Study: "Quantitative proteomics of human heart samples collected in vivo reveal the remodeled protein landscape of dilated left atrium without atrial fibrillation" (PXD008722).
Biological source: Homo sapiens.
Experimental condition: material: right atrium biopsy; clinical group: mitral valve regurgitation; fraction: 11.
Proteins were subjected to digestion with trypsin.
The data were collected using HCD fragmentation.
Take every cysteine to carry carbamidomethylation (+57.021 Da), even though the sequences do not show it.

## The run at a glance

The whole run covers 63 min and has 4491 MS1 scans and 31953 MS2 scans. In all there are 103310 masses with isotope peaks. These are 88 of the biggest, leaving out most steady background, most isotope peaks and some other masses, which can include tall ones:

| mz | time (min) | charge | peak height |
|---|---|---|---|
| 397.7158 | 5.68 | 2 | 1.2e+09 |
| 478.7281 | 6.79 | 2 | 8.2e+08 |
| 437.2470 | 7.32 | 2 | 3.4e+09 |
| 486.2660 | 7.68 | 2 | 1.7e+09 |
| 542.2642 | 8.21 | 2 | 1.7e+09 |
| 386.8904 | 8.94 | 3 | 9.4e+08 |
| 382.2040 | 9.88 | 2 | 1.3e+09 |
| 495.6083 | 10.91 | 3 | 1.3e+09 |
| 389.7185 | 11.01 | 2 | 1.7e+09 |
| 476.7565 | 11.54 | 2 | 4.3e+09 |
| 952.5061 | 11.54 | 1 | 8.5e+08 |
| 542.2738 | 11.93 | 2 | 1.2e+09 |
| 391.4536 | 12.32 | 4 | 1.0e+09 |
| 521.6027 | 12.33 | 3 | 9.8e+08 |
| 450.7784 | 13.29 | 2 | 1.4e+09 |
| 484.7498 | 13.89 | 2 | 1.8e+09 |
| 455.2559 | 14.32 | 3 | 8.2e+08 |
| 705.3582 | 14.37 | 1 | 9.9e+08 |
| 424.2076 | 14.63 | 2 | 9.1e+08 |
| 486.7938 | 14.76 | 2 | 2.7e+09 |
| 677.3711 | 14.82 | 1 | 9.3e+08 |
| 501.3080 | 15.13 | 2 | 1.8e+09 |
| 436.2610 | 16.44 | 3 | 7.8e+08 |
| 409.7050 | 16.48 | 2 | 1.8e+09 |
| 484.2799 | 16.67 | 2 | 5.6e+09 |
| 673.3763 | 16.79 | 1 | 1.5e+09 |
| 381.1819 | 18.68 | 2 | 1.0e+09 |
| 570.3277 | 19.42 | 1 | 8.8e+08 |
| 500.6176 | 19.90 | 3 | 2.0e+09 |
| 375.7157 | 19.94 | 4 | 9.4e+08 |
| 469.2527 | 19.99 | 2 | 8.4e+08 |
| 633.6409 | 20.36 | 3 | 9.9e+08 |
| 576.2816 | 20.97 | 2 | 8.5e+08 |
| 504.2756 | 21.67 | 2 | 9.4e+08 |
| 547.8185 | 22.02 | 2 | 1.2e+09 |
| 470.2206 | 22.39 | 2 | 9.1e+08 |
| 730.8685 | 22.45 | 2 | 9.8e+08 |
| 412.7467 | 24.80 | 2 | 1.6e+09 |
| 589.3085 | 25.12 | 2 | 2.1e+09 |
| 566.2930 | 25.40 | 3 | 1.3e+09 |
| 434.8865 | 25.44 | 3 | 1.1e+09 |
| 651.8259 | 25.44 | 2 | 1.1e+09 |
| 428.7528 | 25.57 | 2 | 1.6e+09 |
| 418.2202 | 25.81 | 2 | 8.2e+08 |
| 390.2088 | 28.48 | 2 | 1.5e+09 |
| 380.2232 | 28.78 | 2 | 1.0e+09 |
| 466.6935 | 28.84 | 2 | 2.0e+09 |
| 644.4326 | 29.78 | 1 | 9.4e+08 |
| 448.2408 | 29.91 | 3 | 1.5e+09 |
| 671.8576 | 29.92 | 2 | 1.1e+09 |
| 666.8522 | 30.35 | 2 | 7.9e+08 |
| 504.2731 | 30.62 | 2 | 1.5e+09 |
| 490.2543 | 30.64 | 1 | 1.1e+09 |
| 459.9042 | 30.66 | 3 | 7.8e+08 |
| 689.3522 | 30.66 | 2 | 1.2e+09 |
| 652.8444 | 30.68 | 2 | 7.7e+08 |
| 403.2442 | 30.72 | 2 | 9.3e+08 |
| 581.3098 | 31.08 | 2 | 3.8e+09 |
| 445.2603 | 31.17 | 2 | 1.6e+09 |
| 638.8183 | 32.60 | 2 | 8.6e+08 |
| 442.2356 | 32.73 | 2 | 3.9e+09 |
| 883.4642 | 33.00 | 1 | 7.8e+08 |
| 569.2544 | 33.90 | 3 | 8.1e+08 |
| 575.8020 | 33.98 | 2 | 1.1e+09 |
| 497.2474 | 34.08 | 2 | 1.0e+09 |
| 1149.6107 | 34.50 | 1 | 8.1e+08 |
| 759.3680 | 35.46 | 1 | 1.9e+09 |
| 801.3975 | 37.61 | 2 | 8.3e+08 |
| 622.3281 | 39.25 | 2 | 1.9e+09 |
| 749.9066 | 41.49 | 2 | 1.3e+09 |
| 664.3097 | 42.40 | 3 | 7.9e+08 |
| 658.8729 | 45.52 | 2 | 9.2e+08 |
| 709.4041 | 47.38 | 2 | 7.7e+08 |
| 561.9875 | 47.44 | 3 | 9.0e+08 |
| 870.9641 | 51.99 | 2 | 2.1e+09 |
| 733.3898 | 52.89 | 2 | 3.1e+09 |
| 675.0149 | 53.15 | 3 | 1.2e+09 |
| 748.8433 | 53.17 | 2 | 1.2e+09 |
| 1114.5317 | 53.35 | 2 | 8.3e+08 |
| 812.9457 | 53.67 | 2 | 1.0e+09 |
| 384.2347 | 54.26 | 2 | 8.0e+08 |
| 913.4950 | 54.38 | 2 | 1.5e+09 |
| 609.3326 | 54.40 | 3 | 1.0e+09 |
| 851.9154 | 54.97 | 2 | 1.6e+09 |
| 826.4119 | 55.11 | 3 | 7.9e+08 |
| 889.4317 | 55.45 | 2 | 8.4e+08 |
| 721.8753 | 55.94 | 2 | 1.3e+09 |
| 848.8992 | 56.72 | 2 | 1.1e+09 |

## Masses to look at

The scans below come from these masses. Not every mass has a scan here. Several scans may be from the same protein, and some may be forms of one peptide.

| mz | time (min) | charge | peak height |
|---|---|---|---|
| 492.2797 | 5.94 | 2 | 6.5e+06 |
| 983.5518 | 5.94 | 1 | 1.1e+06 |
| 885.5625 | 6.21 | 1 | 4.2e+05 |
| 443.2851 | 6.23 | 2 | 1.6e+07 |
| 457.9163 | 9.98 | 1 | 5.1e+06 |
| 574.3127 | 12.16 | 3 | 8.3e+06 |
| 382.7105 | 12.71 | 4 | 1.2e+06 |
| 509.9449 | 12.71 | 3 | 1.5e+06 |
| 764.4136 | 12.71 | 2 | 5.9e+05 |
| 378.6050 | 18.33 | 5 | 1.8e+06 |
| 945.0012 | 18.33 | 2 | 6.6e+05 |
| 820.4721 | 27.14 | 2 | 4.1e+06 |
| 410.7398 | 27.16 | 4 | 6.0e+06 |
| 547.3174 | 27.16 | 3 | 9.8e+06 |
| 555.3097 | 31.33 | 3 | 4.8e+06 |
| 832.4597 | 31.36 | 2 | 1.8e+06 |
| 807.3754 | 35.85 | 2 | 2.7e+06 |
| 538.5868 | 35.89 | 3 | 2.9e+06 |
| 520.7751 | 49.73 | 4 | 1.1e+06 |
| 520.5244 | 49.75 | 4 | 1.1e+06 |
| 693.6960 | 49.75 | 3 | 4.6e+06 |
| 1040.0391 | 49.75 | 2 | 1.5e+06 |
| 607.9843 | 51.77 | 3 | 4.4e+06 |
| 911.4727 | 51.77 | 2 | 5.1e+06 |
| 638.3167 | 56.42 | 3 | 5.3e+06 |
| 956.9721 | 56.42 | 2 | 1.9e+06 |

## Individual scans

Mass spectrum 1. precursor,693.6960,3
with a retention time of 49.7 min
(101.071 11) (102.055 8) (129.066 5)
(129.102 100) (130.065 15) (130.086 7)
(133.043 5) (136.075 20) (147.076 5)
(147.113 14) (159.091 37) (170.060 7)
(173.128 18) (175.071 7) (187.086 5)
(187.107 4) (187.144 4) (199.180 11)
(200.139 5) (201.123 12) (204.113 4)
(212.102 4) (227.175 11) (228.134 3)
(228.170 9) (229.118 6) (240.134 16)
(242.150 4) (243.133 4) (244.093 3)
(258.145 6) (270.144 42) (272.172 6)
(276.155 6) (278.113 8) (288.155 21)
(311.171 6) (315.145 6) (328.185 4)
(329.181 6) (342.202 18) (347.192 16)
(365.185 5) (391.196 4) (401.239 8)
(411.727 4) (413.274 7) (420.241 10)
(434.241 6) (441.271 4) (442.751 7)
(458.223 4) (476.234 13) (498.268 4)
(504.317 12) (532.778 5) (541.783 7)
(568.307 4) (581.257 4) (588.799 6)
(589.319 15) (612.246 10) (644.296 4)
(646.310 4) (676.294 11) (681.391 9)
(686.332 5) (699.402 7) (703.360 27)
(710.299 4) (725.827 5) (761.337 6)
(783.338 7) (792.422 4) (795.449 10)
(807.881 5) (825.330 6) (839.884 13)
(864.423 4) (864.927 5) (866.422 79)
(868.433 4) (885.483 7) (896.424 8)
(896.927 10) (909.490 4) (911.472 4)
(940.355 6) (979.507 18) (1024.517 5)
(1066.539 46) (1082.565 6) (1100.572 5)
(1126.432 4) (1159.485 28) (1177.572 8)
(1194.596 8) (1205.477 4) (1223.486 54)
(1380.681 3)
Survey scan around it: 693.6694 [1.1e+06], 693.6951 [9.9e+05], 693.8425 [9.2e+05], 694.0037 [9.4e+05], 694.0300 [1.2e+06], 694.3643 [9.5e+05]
Annotated peaks: 101.071 = immonium Q | 102.055 = a1+ | 129.102 = y1-H2O+ | 130.086 = y1-NH3+ | 136.075 = immonium Y | 147.113 = y1+ | 159.091 = immonium W | 240.134 = b2-H2O+ | 258.145 = b2+ | 276.155 = y2+ | 311.171 = b3-H2O+ | 329.181 = b3+ | 347.192 = y3+ | 391.196 = internal IYN | 434.241 = b7-H2O++ | 458.223 = y4-H2O+ | 476.234 = y4+ | 498.268 = b8-H2O++ | 541.783 = b9-H2O++ | 568.307 = b5-H2O+ | 588.799 = y10-H2O++ | 589.319 = y5+ | 681.391 = b6-H2O+ | 686.332 = y6-NH3+ | 699.402 = b6+ | 703.360 = y6+ | 866.422 = y7+ | 885.483 = b7+ | 911.472 = y15++ | 979.507 = y8+ | 1066.539 = y9+ | 1082.565 = b9-H2O+ | 1100.572 = b9+ | 1177.572 = y10-NH3+ | 1194.596 = y10+ | 1380.681 = y11+
Plausible peptides:
#1 EKAKELWQSIYNLEAEK | near certain
Another precursor seems to contribute: SSILLDVKPWDDETDM[Oxidation]AK/3 at m/z 693.67, with 175.071 = b2+ | 288.155 = b3+ | 365.185 = y3+ | 401.239 = b4+ | 581.257 = y5+ | 710.299 = y6+ | 825.330 = y7+ | 940.355 = y8+ | 1126.432 = y9+ | 1223.486 = y10+

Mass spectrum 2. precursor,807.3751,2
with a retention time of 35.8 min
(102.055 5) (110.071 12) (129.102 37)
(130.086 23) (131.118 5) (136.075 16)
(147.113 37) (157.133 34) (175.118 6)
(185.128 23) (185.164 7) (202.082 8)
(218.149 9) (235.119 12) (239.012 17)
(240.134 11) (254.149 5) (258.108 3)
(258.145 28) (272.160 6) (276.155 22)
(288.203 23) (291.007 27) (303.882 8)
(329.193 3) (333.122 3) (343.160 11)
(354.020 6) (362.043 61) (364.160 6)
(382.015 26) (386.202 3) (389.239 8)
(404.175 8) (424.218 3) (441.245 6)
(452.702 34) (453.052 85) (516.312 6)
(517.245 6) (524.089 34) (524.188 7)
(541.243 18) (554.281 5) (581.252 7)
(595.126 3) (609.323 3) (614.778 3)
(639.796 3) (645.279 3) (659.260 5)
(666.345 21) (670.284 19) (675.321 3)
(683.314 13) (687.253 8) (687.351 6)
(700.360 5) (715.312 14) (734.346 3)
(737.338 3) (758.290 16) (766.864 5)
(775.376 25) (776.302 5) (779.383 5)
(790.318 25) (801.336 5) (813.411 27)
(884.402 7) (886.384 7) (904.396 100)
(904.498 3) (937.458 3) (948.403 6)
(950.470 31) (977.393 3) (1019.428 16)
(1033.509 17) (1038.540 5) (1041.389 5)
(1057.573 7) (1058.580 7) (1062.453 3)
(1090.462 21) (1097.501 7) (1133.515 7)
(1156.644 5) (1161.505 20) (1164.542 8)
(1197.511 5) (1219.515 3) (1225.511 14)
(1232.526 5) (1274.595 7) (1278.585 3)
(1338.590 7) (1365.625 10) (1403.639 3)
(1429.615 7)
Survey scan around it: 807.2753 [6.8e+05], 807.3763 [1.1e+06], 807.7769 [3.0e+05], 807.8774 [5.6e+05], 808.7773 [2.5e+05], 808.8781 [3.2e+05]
Annotated peaks: 110.071 = immonium H | 129.102 = y1-H2O+ | 130.086 = y1-NH3+ | 136.075 = immonium Y | 147.113 = y1+ | 157.133 = a2+ | 185.128 = b2+ | 254.149 = b3-H2O+ | 258.145 = y2-H2O+ | 272.160 = b3+ | 276.155 = y2+ | 333.122 = internal SNM | 386.202 = b4+ | 389.239 = y3+ | 517.245 = b5+ | 609.323 = y5+ | 614.778 = y10++ | 666.345 = y6+ | 683.314 = y12-CH4SO++ | 715.312 = y12++ | 737.338 = b7-CH4SO+ | 775.376 = prec-CH4SO++ | 801.336 = b7+ | 813.411 = y7+ | 884.402 = b8-CH4SO+ | 948.403 = b8+ | 950.470 = y8+ | 1033.509 = y9-CH4SO+ | 1062.453 = b10+ | 1097.501 = y9+ | 1161.505 = b11-CH4SO+ | 1164.542 = y10-CH4SO+ | 1197.511 = a11+ | 1225.511 = b11+ | 1274.595 = b12-CH4SO+ | 1278.585 = y11-CH4SO+ | 1338.590 = b12+ | 1365.625 = y12-CH4SO+ | 1403.639 = b13-CH4SO+ | 1429.615 = y12+
Plausible peptides:
#1 ALSNMM[Oxidation]HFGGYIQ[Deamidated]K | near certain

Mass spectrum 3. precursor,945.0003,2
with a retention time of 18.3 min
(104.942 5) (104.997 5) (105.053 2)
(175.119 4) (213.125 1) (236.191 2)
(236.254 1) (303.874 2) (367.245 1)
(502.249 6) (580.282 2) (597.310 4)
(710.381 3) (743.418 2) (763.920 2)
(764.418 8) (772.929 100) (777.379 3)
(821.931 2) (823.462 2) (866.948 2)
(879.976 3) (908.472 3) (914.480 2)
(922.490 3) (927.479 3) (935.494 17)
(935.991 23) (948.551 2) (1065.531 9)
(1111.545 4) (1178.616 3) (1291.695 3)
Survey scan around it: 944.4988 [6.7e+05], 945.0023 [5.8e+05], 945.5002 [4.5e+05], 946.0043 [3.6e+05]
Annotated peaks: 175.119 = y1+ | 367.245 = internal PLR | 580.282 = y5-NH3+ | 597.310 = y5+ | 710.381 = b6+ | 763.920 = y13-H2O++ | 764.418 = y13-NH3++ | 772.929 = y13++ | 821.931 = y14-NH3++ | 823.462 = b7+ | 879.976 = y15++ | 935.494 = prec-H2O++ | 935.991 = prec-NH3++ | 1065.531 = y9+ | 1178.616 = y10+ | 1291.695 = b11+
Plausible peptides:
#1 EVDPLRIPPHHPHTSR at M+1 | very likely

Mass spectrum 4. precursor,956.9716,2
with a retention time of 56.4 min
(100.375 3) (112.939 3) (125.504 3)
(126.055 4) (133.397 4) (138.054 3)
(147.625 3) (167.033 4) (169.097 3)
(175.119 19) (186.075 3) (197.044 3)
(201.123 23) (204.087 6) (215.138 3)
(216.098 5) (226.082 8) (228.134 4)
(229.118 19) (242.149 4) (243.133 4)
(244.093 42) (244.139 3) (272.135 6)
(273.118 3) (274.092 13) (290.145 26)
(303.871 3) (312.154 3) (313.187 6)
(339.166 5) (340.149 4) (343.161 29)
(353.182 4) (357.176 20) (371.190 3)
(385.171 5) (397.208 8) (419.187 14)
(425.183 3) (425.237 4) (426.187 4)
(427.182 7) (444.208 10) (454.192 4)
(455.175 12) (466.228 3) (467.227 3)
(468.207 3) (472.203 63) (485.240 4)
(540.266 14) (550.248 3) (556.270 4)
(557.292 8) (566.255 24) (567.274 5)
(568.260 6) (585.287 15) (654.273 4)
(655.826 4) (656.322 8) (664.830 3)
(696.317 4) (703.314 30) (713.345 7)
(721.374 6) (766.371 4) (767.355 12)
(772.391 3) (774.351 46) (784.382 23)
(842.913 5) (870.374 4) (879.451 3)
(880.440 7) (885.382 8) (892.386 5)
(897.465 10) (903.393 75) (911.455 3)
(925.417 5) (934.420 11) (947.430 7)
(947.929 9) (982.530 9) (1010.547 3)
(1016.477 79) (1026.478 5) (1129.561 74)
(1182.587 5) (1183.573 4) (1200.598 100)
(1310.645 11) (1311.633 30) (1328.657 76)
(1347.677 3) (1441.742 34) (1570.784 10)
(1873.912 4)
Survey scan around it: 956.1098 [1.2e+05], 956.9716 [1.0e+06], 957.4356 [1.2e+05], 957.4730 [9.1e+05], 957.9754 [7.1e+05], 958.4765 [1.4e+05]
Annotated peaks: 175.119 = y1+ | 201.123 = a2+ | 215.138 = internal EL-CO | 216.098 = internal NE-CO | 226.082 = internal NE-H2O | 228.134 = internal LN | 229.118 = b2+ | 242.149 = internal LQ | 243.133 = internal EL | 244.093 = internal NE | 272.135 = y2-H2O+ | 273.118 = y2-NH3+ | 290.145 = y2+ | 313.187 = internal LQA | 339.166 = internal LNE-H2O | 343.161 = b3+ | 353.182 = internal ELQ-H2O | 357.176 = internal LNE | 371.190 = internal ELQ | 419.187 = y3+ | 444.208 = a4+ | 454.192 = b4-H2O+ | 455.175 = b4-NH3+ | 472.203 = b4+ | 557.292 = a5+ | 566.255 = y4+ | 567.274 = b5-H2O+ | 568.260 = b5-NH3+ | 585.287 = b5+ | 655.826 = y11-H2O++ | 656.322 = y11-NH3++ | 664.830 = y11++ | 696.317 = b6-NH3+ | 703.314 = y5+ | 713.345 = b6+ | 721.374 = y12++ | 766.371 = b7-H2O+ | 767.355 = b7-NH3+ | 774.351 = y6+ | 784.382 = b7+ | 842.913 = y14++ | 879.451 = b8-H2O+ | 880.440 = b8-NH3+ | 885.382 = y7-H2O+ | 897.465 = b8+ | 903.393 = y7+ | 1010.547 = b9+ | 1016.477 = y8+ | 1129.561 = y9+ | 1182.587 = y10-H2O+ | 1183.573 = y10-NH3+ | 1200.598 = y10+ | 1310.645 = y11-H2O+ | 1311.633 = y11-NH3+ | 1328.657 = y11+ | 1347.677 = b12+ | 1441.742 = y12+ | 1570.784 = y13+
Plausible peptides:
#1 DLNELQALIEAHFEN[Deamidated]R | near certain

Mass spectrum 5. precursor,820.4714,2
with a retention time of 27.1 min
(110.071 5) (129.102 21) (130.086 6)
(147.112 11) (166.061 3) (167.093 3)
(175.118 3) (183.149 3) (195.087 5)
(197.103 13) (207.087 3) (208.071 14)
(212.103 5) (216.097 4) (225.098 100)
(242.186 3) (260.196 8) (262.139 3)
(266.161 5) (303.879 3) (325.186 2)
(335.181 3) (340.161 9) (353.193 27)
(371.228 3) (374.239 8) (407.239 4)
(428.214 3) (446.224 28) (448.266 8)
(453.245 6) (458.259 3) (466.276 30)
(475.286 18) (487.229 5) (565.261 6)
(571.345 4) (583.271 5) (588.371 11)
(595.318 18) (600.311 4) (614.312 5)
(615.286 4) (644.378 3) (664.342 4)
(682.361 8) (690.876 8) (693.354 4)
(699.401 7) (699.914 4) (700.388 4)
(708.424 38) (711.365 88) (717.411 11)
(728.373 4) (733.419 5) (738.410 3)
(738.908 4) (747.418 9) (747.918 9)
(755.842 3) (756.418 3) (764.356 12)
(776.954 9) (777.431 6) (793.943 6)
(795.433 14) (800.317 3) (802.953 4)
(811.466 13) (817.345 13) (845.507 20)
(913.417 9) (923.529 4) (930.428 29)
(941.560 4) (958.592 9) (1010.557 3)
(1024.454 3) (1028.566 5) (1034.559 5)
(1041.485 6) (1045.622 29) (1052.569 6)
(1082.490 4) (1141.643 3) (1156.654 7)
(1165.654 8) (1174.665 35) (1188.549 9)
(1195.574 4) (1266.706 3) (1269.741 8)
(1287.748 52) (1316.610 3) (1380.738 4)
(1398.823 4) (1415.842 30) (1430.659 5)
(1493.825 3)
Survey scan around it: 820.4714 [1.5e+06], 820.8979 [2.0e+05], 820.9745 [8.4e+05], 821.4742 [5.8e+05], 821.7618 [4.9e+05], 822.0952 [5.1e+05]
Annotated peaks: 110.071 = immonium H | 129.102 = y1-H2O+ | 130.086 = y1-NH3+ | 147.112 = y1+ | 197.103 = a2+ | 207.087 = b2-H2O+ | 216.097 = internal TN | 225.098 = b2+ | 242.186 = y2-H2O+ | 260.196 = y2+ | 266.161 = internal HK | 335.181 = b3-H2O+ | 353.193 = b3+ | 371.228 = internal KLE | 374.239 = y3+ | 448.266 = b4-H2O+ | 458.259 = y4-NH3+ | 466.276 = b4+ | 475.286 = y4+ | 571.345 = y5-NH3+ | 588.371 = y5+ | 595.318 = b5+ | 644.378 = y11++ | 664.342 = b6-H2O+ | 690.876 = b12++ | 699.401 = y6-H2O+ | 699.914 = y12-NH3++ | 700.388 = y6-NH3+ | 708.424 = y12++ | 717.411 = y6+ | 738.410 = b13-H2O++ | 738.908 = b13-NH3++ | 747.418 = b13++ | 747.918 = b13++ M+1 | 776.954 = y13++ | 777.431 = b7-H2O+ | 795.433 = b7+ | 811.466 = prec-H2O++ | 845.507 = y7+ | 923.529 = b8+ | 941.560 = y8-NH3+ | 958.592 = y8+ | 1034.559 = b9-H2O+ | 1045.622 = y9+ | 1052.569 = b9+ | 1156.654 = y10-H2O+ | 1165.654 = b10+ | 1174.665 = y10+ | 1266.706 = b11+ | 1269.741 = y11-H2O+ | 1287.748 = y11+ | 1380.738 = b12+ | 1398.823 = y12-NH3+ | 1415.842 = y12+ | 1493.825 = b13+
Plausible peptides:
#1 SHKLESIKEITNLK | near certain

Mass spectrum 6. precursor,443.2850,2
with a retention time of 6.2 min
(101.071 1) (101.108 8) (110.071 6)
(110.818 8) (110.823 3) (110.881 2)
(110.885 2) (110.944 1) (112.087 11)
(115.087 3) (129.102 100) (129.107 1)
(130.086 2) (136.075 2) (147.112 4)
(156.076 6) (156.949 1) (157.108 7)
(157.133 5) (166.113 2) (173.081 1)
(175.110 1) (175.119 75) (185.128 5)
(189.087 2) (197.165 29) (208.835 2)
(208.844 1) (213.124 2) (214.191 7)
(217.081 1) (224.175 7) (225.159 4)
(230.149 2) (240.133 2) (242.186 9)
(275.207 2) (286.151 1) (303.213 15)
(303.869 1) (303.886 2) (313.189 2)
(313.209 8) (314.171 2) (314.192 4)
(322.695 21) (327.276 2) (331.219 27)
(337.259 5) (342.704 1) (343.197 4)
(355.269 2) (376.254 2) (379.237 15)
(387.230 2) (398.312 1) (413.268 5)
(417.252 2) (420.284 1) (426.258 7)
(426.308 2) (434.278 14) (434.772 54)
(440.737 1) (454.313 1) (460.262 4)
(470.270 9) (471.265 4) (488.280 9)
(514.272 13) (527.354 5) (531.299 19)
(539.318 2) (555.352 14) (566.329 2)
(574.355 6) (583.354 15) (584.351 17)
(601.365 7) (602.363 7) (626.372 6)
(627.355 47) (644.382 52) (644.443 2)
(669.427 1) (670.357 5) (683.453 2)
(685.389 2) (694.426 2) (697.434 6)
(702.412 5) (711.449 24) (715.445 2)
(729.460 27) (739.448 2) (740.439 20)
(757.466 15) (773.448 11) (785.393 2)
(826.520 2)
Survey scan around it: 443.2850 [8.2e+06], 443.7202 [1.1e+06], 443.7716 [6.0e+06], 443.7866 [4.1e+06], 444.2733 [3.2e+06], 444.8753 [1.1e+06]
Annotated peaks: 101.108 = a1+ | 112.087 = immonium R-NH3 | 157.108 = y1-H2O+ | 157.133 = internal LA-CO | 175.119 = y1+ | 185.128 = internal LA | 214.191 = a2+ | 224.175 = b2-H2O+ | 225.159 = b2-NH3+ | 242.186 = b2+ | 286.151 = internal ER | 313.209 = y2-H2O+ | 314.171 = internal LAE | 314.192 = y2-NH3+ | 322.695 = y5++ | 327.276 = a3+ | 331.219 = y2+ | 337.259 = b3-H2O+ | 355.269 = b3+ | 379.237 = y6++ | 398.312 = a4+ | 426.308 = b4+ | 434.278 = prec-H2O++ | 434.772 = prec-NH3++ | 460.262 = y3+ | 470.270 = internal LAER | 514.272 = y4-NH3+ | 527.354 = a5+ | 531.299 = y4+ | 555.352 = b5+ | 626.372 = y5-H2O+ | 627.355 = y5-NH3+ | 644.382 = y5+ | 683.453 = a6+ | 694.426 = b6-NH3+ | 711.449 = b6+ | 739.448 = y6-H2O+ | 740.439 = y6-NH3+ | 757.466 = y6+
Plausible peptides:
#1 KILAERR | near certain

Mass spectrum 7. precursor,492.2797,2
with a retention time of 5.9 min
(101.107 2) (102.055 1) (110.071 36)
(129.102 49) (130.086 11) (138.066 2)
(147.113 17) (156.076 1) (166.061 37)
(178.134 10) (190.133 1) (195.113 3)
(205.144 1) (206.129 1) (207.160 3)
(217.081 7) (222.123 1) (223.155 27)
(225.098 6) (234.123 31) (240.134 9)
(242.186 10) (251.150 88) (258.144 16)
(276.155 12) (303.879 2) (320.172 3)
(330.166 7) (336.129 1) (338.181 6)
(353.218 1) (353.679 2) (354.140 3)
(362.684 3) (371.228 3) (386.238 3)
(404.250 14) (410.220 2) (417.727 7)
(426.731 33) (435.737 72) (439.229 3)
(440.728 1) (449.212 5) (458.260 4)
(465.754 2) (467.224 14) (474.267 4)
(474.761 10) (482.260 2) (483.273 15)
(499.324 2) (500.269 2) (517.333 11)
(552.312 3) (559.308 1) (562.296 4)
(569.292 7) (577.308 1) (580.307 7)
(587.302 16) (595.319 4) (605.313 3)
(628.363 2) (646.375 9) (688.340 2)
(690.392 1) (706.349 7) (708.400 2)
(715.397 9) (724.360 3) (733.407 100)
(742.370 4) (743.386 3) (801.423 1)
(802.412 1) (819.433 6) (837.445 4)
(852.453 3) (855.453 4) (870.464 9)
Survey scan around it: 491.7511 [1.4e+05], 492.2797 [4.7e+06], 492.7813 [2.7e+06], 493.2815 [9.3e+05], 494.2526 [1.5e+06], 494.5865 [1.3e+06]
Annotated peaks: 101.107 = immonium K | 102.055 = immonium E | 110.071 = immonium H | 129.102 = y1-H2O+ | 130.086 = y1-NH3+ | 147.113 = y1+ | 217.081 = internal SE | 223.155 = a2+ | 225.098 = internal HS | 242.186 = internal IK | 251.150 = b2+ | 258.144 = y2-H2O+ | 276.155 = y2+ | 320.172 = b3-H2O+ | 330.166 = internal SEI | 336.129 = internal HSE-H2O | 338.181 = b3+ | 353.218 = internal EIK-H2O | 354.140 = internal HSE | 371.228 = internal EIK | 386.238 = y3-H2O+ | 404.250 = y3+ | 410.220 = b7-H2O++ | 426.731 = y7-H2O++ | 435.737 = y7++ | 439.229 = a4+ | 449.212 = b4-H2O+ | 458.260 = internal SEIK | 467.224 = b4+ | 483.273 = prec-H2O++ | 499.324 = y4-H2O+ | 500.269 = internal EIKE | 517.333 = y4+ | 552.312 = a5+ | 562.296 = b5-H2O+ | 580.307 = b5+ | 628.363 = y5-H2O+ | 646.375 = y5+ | 690.392 = b6-H2O+ | 708.400 = b6+ | 715.397 = y6-H2O+ | 733.407 = y6+ | 819.433 = b7-H2O+ | 837.445 = b7+ | 852.453 = y7-H2O+ | 870.464 = y7+
Plausible peptides:
#1 LHSEIKEK | near certain

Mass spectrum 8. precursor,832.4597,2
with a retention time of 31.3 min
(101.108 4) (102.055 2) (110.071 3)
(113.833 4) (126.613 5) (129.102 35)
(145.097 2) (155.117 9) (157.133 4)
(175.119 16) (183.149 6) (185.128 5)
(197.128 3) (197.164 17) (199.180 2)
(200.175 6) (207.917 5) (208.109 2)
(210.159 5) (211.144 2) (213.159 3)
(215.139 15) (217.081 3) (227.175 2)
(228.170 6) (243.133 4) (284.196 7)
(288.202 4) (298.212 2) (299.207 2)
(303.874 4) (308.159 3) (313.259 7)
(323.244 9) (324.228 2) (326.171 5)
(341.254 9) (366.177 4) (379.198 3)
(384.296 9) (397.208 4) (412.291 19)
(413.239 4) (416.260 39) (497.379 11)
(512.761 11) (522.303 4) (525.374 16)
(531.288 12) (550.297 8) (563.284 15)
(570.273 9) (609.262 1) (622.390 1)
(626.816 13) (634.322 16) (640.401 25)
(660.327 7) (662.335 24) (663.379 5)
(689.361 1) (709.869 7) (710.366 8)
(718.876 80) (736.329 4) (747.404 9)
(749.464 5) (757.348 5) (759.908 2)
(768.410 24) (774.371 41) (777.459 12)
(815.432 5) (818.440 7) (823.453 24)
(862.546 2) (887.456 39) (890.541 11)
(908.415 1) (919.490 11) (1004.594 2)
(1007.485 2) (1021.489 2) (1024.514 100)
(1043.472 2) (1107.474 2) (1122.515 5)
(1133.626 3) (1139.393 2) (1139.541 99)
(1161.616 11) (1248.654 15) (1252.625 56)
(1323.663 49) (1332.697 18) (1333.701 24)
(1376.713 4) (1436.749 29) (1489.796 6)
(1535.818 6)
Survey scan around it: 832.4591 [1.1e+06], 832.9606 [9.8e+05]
Annotated peaks: 101.108 = a1+ | 102.055 = immonium E | 110.071 = immonium H | 157.133 = internal LA-CO | 175.119 = y1+ | 185.128 = internal LA | 200.175 = a2+ | 210.159 = b2-H2O+ | 211.144 = b2-NH3+ | 213.159 = internal VL | 228.170 = b2+ | 284.196 = internal VLA | 288.202 = y2+ | 298.212 = internal LAI | 313.259 = a3+ | 323.244 = b3-H2O+ | 324.228 = b3-NH3+ | 341.254 = b3+ | 366.177 = internal IDH | 384.296 = a4+ | 412.291 = b4+ | 413.239 = internal LAID | 416.260 = y3+ | 497.379 = a5+ | 512.761 = y8++ | 525.374 = b5+ | 531.288 = y4+ | 570.273 = y9++ | 622.390 = b6-H2O+ | 626.816 = y10++ | 640.401 = b6+ | 660.327 = y5+ | 662.335 = y11++ | 709.869 = y12-H2O++ | 710.366 = y12-NH3++ | 718.876 = y12++ | 749.464 = a7+ | 757.348 = y6-NH3+ | 768.410 = y13++ | 774.371 = y6+ | 777.459 = b7+ | 823.453 = prec-H2O++ | 862.546 = a8+ | 887.456 = y7+ | 890.541 = b8+ | 1004.594 = b9+ | 1007.485 = y8-NH3+ | 1024.514 = y8+ | 1122.515 = y9-NH3+ | 1133.626 = b10+ | 1139.541 = y9+ | 1248.654 = b11+ | 1252.625 = y10+ | 1323.663 = y11+ | 1376.713 = b12+ | 1436.749 = y12+ | 1489.796 = b13+ | 1535.818 = y13+
Plausible peptides:
#1 KVLAIDHLNEDQLR | near certain

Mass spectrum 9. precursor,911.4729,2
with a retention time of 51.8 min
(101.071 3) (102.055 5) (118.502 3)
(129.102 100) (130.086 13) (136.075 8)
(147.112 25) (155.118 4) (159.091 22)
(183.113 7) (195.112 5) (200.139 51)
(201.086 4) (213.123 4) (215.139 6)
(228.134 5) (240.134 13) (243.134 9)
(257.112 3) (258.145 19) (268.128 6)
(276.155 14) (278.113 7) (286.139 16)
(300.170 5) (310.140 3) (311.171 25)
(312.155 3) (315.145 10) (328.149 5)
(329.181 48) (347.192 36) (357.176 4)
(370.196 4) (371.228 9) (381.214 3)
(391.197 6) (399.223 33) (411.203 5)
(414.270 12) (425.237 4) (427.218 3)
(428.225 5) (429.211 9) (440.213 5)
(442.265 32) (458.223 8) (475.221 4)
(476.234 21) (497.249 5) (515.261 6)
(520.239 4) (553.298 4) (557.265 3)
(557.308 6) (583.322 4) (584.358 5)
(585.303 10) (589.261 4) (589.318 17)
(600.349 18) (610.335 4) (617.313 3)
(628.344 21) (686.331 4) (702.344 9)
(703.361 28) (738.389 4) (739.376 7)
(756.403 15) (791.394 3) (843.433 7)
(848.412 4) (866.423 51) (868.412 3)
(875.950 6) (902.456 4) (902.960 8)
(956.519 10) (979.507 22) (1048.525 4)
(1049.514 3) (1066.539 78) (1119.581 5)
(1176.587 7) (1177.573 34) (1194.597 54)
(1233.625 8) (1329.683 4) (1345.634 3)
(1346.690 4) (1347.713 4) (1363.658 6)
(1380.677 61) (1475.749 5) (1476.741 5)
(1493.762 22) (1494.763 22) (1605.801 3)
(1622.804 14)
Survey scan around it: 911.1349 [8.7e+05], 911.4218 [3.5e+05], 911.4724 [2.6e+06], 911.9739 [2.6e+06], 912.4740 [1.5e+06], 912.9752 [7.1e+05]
Against scan 1, this peptide measures about 257.13 Da lighter. Shared peaks include that scan's y4+, y5+, y6+, y7+, y8+, y9+, y10+ and y11+. Moved by the same mass: that scan's b6+ to 442.265 (b4+ here), b7+ to 628.344 (b5+ here), b9+ to 843.433 (b7+ here).
Annotated peaks: 101.071 = immonium Q | 102.055 = immonium E | 129.102 = y1-H2O+ | 130.086 = y1-NH3+ | 136.075 = immonium Y | 147.112 = y1+ | 159.091 = immonium W | 183.113 = b2-NH3+ | 200.139 = b2+ | 201.086 = internal EA | 215.139 = internal EL-CO | 228.134 = internal NL | 243.134 = internal EL | 258.145 = y2-H2O+ | 276.155 = y2+ | 278.113 = internal YN | 300.170 = internal LW | 311.171 = b3-H2O+ | 312.155 = b3-NH3+ | 315.145 = internal WQ | 329.181 = b3+ | 347.192 = y3+ | 357.176 = internal NLE | 371.228 = internal KEL | 391.197 = internal IYN | 411.203 = internal ELW-H2O | 414.270 = a4+ | 425.237 = b4-NH3+ | 428.225 = internal LWQ | 429.211 = internal ELW | 442.265 = b4+ | 458.223 = y4-H2O+ | 476.234 = y4+ | 515.261 = internal LWQS | 520.239 = internal YNLE | 557.308 = internal KELW | 589.318 = y5+ | 600.349 = a5+ | 610.335 = b5-H2O+ | 617.313 = b10++ | 628.344 = b5+ | 686.331 = y6-NH3+ | 703.361 = y6+ | 739.376 = b6-NH3+ | 756.403 = b6+ | 843.433 = b7+ | 848.412 = y7-H2O+ | 866.423 = y7+ | 875.950 = y14++ | 902.960 = prec-NH3++ | 956.519 = b8+ | 979.507 = y8+ | 1048.525 = y9-H2O+ | 1049.514 = y9-NH3+ | 1066.539 = y9+ | 1119.581 = b9+ | 1176.587 = y10-H2O+ | 1177.573 = y10-NH3+ | 1194.597 = y10+ | 1233.625 = b10+ | 1329.683 = b11-NH3+ | 1363.658 = y11-NH3+ | 1380.677 = y11+ | 1475.749 = b12+ | 1476.741 = y12-NH3+ | 1493.762 = y12+ | 1494.763 = y12+ M+1 | 1622.804 = y13+
Plausible peptides:
#1 AKELWQSIYNLEAEK | near certain

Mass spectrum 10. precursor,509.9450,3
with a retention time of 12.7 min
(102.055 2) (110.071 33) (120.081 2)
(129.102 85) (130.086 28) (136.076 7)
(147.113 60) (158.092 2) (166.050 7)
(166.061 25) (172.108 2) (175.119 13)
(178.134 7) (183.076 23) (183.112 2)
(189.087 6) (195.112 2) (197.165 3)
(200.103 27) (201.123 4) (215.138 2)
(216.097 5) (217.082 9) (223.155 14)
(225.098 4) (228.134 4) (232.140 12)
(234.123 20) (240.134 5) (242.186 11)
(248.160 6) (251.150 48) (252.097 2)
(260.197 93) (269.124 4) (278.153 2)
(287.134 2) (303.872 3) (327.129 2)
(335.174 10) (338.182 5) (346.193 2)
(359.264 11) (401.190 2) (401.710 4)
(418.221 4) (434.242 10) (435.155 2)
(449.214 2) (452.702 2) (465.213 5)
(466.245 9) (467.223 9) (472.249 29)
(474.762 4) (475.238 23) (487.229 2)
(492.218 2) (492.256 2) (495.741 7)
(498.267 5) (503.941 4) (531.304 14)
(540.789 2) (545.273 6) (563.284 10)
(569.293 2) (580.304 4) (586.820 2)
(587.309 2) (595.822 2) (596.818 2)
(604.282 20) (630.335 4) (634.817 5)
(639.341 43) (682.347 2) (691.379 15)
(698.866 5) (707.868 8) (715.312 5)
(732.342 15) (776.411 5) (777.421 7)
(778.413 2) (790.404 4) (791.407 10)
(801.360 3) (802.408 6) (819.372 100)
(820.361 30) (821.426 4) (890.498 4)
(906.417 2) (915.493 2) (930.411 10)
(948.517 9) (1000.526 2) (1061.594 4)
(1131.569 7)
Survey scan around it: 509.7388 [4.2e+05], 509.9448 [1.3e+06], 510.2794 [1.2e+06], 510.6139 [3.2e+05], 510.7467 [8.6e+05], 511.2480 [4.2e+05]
Relative to scan 7, this peptide measures about 544.27 Da heavier. Shared peaks include that scan's b2+, b3+, b4+, b5+ and y1+. Moved by the same mass, divided by the ion's charge: that scan's y3+ to 948.517 (y8+ here), y4+ to 1061.594 (y9+ here), y7++ to 707.868 (y12++ here).
Annotated peaks: 102.055 = immonium E | 110.071 = immonium H | 129.102 = y1-H2O+ | 130.086 = y1-NH3+ | 147.113 = y1+ | 223.155 = a2+ | 251.150 = b2+ | 278.153 = y2+ | 335.174 = y3+ | 338.182 = b3+ | 346.193 = y6++ | 401.710 = y7-H2O++ | 434.242 = y4+ | 449.214 = b4-H2O+ | 466.245 = y8-NH3++ | 467.223 = b4+ | 472.249 = y12+++ | 474.762 = y8++ | 503.941 = prec-H2O+++ | 531.304 = y9++ | 545.273 = y5-H2O+ | 563.284 = y5+ | 580.304 = b5+ | 586.820 = y10-H2O++ | 587.309 = y10-NH3++ | 595.822 = y10++ | 630.335 = y11-H2O++ | 639.341 = y11++ | 691.379 = y6+ | 698.866 = y12-H2O++ | 707.868 = y12++ | 802.408 = y7-H2O+ | 948.517 = y8+ | 1061.594 = y9+
Plausible peptides:
#1 LHSEIKEKEVGMK | near certain

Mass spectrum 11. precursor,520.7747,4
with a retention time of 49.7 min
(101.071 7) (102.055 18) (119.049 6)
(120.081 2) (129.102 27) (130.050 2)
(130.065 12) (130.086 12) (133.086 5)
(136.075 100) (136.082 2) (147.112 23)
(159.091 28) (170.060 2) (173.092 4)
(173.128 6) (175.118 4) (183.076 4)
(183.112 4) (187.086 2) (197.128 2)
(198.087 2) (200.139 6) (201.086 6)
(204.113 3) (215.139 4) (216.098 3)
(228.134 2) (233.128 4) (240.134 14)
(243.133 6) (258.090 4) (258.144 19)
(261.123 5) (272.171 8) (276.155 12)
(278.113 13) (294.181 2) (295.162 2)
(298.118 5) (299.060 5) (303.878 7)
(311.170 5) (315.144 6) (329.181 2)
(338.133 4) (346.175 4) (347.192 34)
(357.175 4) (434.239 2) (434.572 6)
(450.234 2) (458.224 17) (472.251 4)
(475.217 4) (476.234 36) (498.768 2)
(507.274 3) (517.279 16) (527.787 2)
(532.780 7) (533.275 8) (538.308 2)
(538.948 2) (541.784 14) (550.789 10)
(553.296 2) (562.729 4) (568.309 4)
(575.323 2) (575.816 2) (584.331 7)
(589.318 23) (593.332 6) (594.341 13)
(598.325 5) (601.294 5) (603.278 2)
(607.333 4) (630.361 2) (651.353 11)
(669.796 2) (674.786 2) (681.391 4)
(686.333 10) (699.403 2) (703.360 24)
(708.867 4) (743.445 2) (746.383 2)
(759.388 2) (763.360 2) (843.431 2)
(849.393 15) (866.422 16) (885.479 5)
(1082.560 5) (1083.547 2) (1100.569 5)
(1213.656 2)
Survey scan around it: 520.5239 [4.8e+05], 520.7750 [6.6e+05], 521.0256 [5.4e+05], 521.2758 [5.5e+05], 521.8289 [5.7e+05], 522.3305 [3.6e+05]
Annotated peaks: 101.071 = immonium Q | 102.055 = a1+ | 129.102 = y1-H2O+ | 130.086 = y1-NH3+ | 136.075 = immonium Y | 147.112 = y1+ | 159.091 = immonium W | 173.092 = internal EA-CO | 183.076 = internal EA-H2O | 198.087 = internal QS-H2O | 200.139 = internal KA | 201.086 = internal EA | 215.139 = internal EL-CO | 216.098 = internal QS | 228.134 = internal NL | 240.134 = b2-H2O+ | 243.133 = internal EL | 258.144 = b2+ | 276.155 = y2+ | 278.113 = internal YN | 295.162 = y5++ | 311.170 = b3-H2O+ | 315.144 = internal WQ | 329.181 = b3+ | 347.192 = y3+ | 357.175 = internal NLE | 434.239 = b7-H2O++ | 458.224 = y4-H2O+ | 476.234 = y4+ | 507.274 = b8++ | 541.784 = b9-H2O++ | 550.789 = b9++ | 568.309 = b5-H2O+ | 589.318 = y5+ | 598.325 = b10-H2O++ | 607.333 = b10++ | 681.391 = b6-H2O+ | 686.333 = y6-NH3+ | 699.403 = b6+ | 703.360 = y6+ | 849.393 = y7-NH3+ | 866.422 = y7+ | 885.479 = b7+ | 1082.560 = b9-H2O+ | 1083.547 = b9-NH3+ | 1100.569 = b9+ | 1213.656 = b10+
Plausible peptides:
#1 EKAKELWQSIYNLEAEK at M+1 | near certain

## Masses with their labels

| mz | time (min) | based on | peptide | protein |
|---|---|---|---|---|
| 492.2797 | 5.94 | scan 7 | LHSEIKEK | EEA1 |
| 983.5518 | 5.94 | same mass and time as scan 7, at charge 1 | LHSEIKEK | EEA1 |
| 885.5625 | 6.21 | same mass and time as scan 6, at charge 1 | KILAERR | TNNT2 (or a close relative) |
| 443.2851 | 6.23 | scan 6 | KILAERR | TNNT2 (or a close relative) |
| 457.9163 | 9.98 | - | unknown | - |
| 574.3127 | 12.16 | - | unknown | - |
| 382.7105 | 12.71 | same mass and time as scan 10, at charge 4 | LHSEIKEKEVGMK | EEA1 |
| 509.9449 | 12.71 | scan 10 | LHSEIKEKEVGMK | EEA1 |
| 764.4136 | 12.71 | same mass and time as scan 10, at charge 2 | LHSEIKEKEVGMK | EEA1 |
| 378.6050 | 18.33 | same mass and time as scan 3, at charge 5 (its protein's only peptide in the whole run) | EVDPLRIPPHHPHTSR at M+1 | PSMF1 (rests on one peptide) |
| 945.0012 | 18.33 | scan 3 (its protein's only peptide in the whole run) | EVDPLRIPPHHPHTSR at M+1 | PSMF1 (rests on one peptide) |
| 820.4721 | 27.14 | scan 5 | SHKLESIKEITNLK | EEA1 |
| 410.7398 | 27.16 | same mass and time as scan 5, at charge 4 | SHKLESIKEITNLK | EEA1 |
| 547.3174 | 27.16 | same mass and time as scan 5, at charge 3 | SHKLESIKEITNLK | EEA1 |
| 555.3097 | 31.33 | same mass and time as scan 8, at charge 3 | KVLAIDHLNEDQLR | TNNT2 |
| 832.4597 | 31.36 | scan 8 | KVLAIDHLNEDQLR | TNNT2 |
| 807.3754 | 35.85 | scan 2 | ALSNMM[Oxidation]HFGGYIQ[Deamidated]K | TNNT2 |
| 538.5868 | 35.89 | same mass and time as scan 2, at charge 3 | ALSNMM[Oxidation]HFGGYIQ[Deamidated]K | TNNT2 |
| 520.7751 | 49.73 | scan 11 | EKAKELWQSIYNLEAEK at M+1 | TNNT2 |
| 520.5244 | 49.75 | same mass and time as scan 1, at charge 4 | EKAKELWQSIYNLEAEK | TNNT2 |
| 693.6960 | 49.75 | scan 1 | EKAKELWQSIYNLEAEK | TNNT2 |
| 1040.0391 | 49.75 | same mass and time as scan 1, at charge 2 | EKAKELWQSIYNLEAEK | TNNT2 |
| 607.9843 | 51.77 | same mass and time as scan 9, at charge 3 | AKELWQSIYNLEAEK | TNNT2 |
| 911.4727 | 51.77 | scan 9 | AKELWQSIYNLEAEK | TNNT2 |
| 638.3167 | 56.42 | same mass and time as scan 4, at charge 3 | DLNELQALIEAHFEN[Deamidated]R | TNNT2 |
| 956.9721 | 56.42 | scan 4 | DLNELQALIEAHFEN[Deamidated]R | TNNT2 |

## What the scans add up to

- Scans 1, 2, 4, 6, 8, 9 and 11: 6 peptides of Troponin T, cardiac muscle (TNNT2, P45379). These scans cover residues 108-123, 187-200 and 220-257 of its 298 residues. 1 of the peptides could also come from a close relative.
- Scans 5, 7 and 10: 3 peptides of Early endosome antigen 1 (EEA1, Q15075). These scans cover residues 1149-1162 and 1218-1230 of its 1411 residues.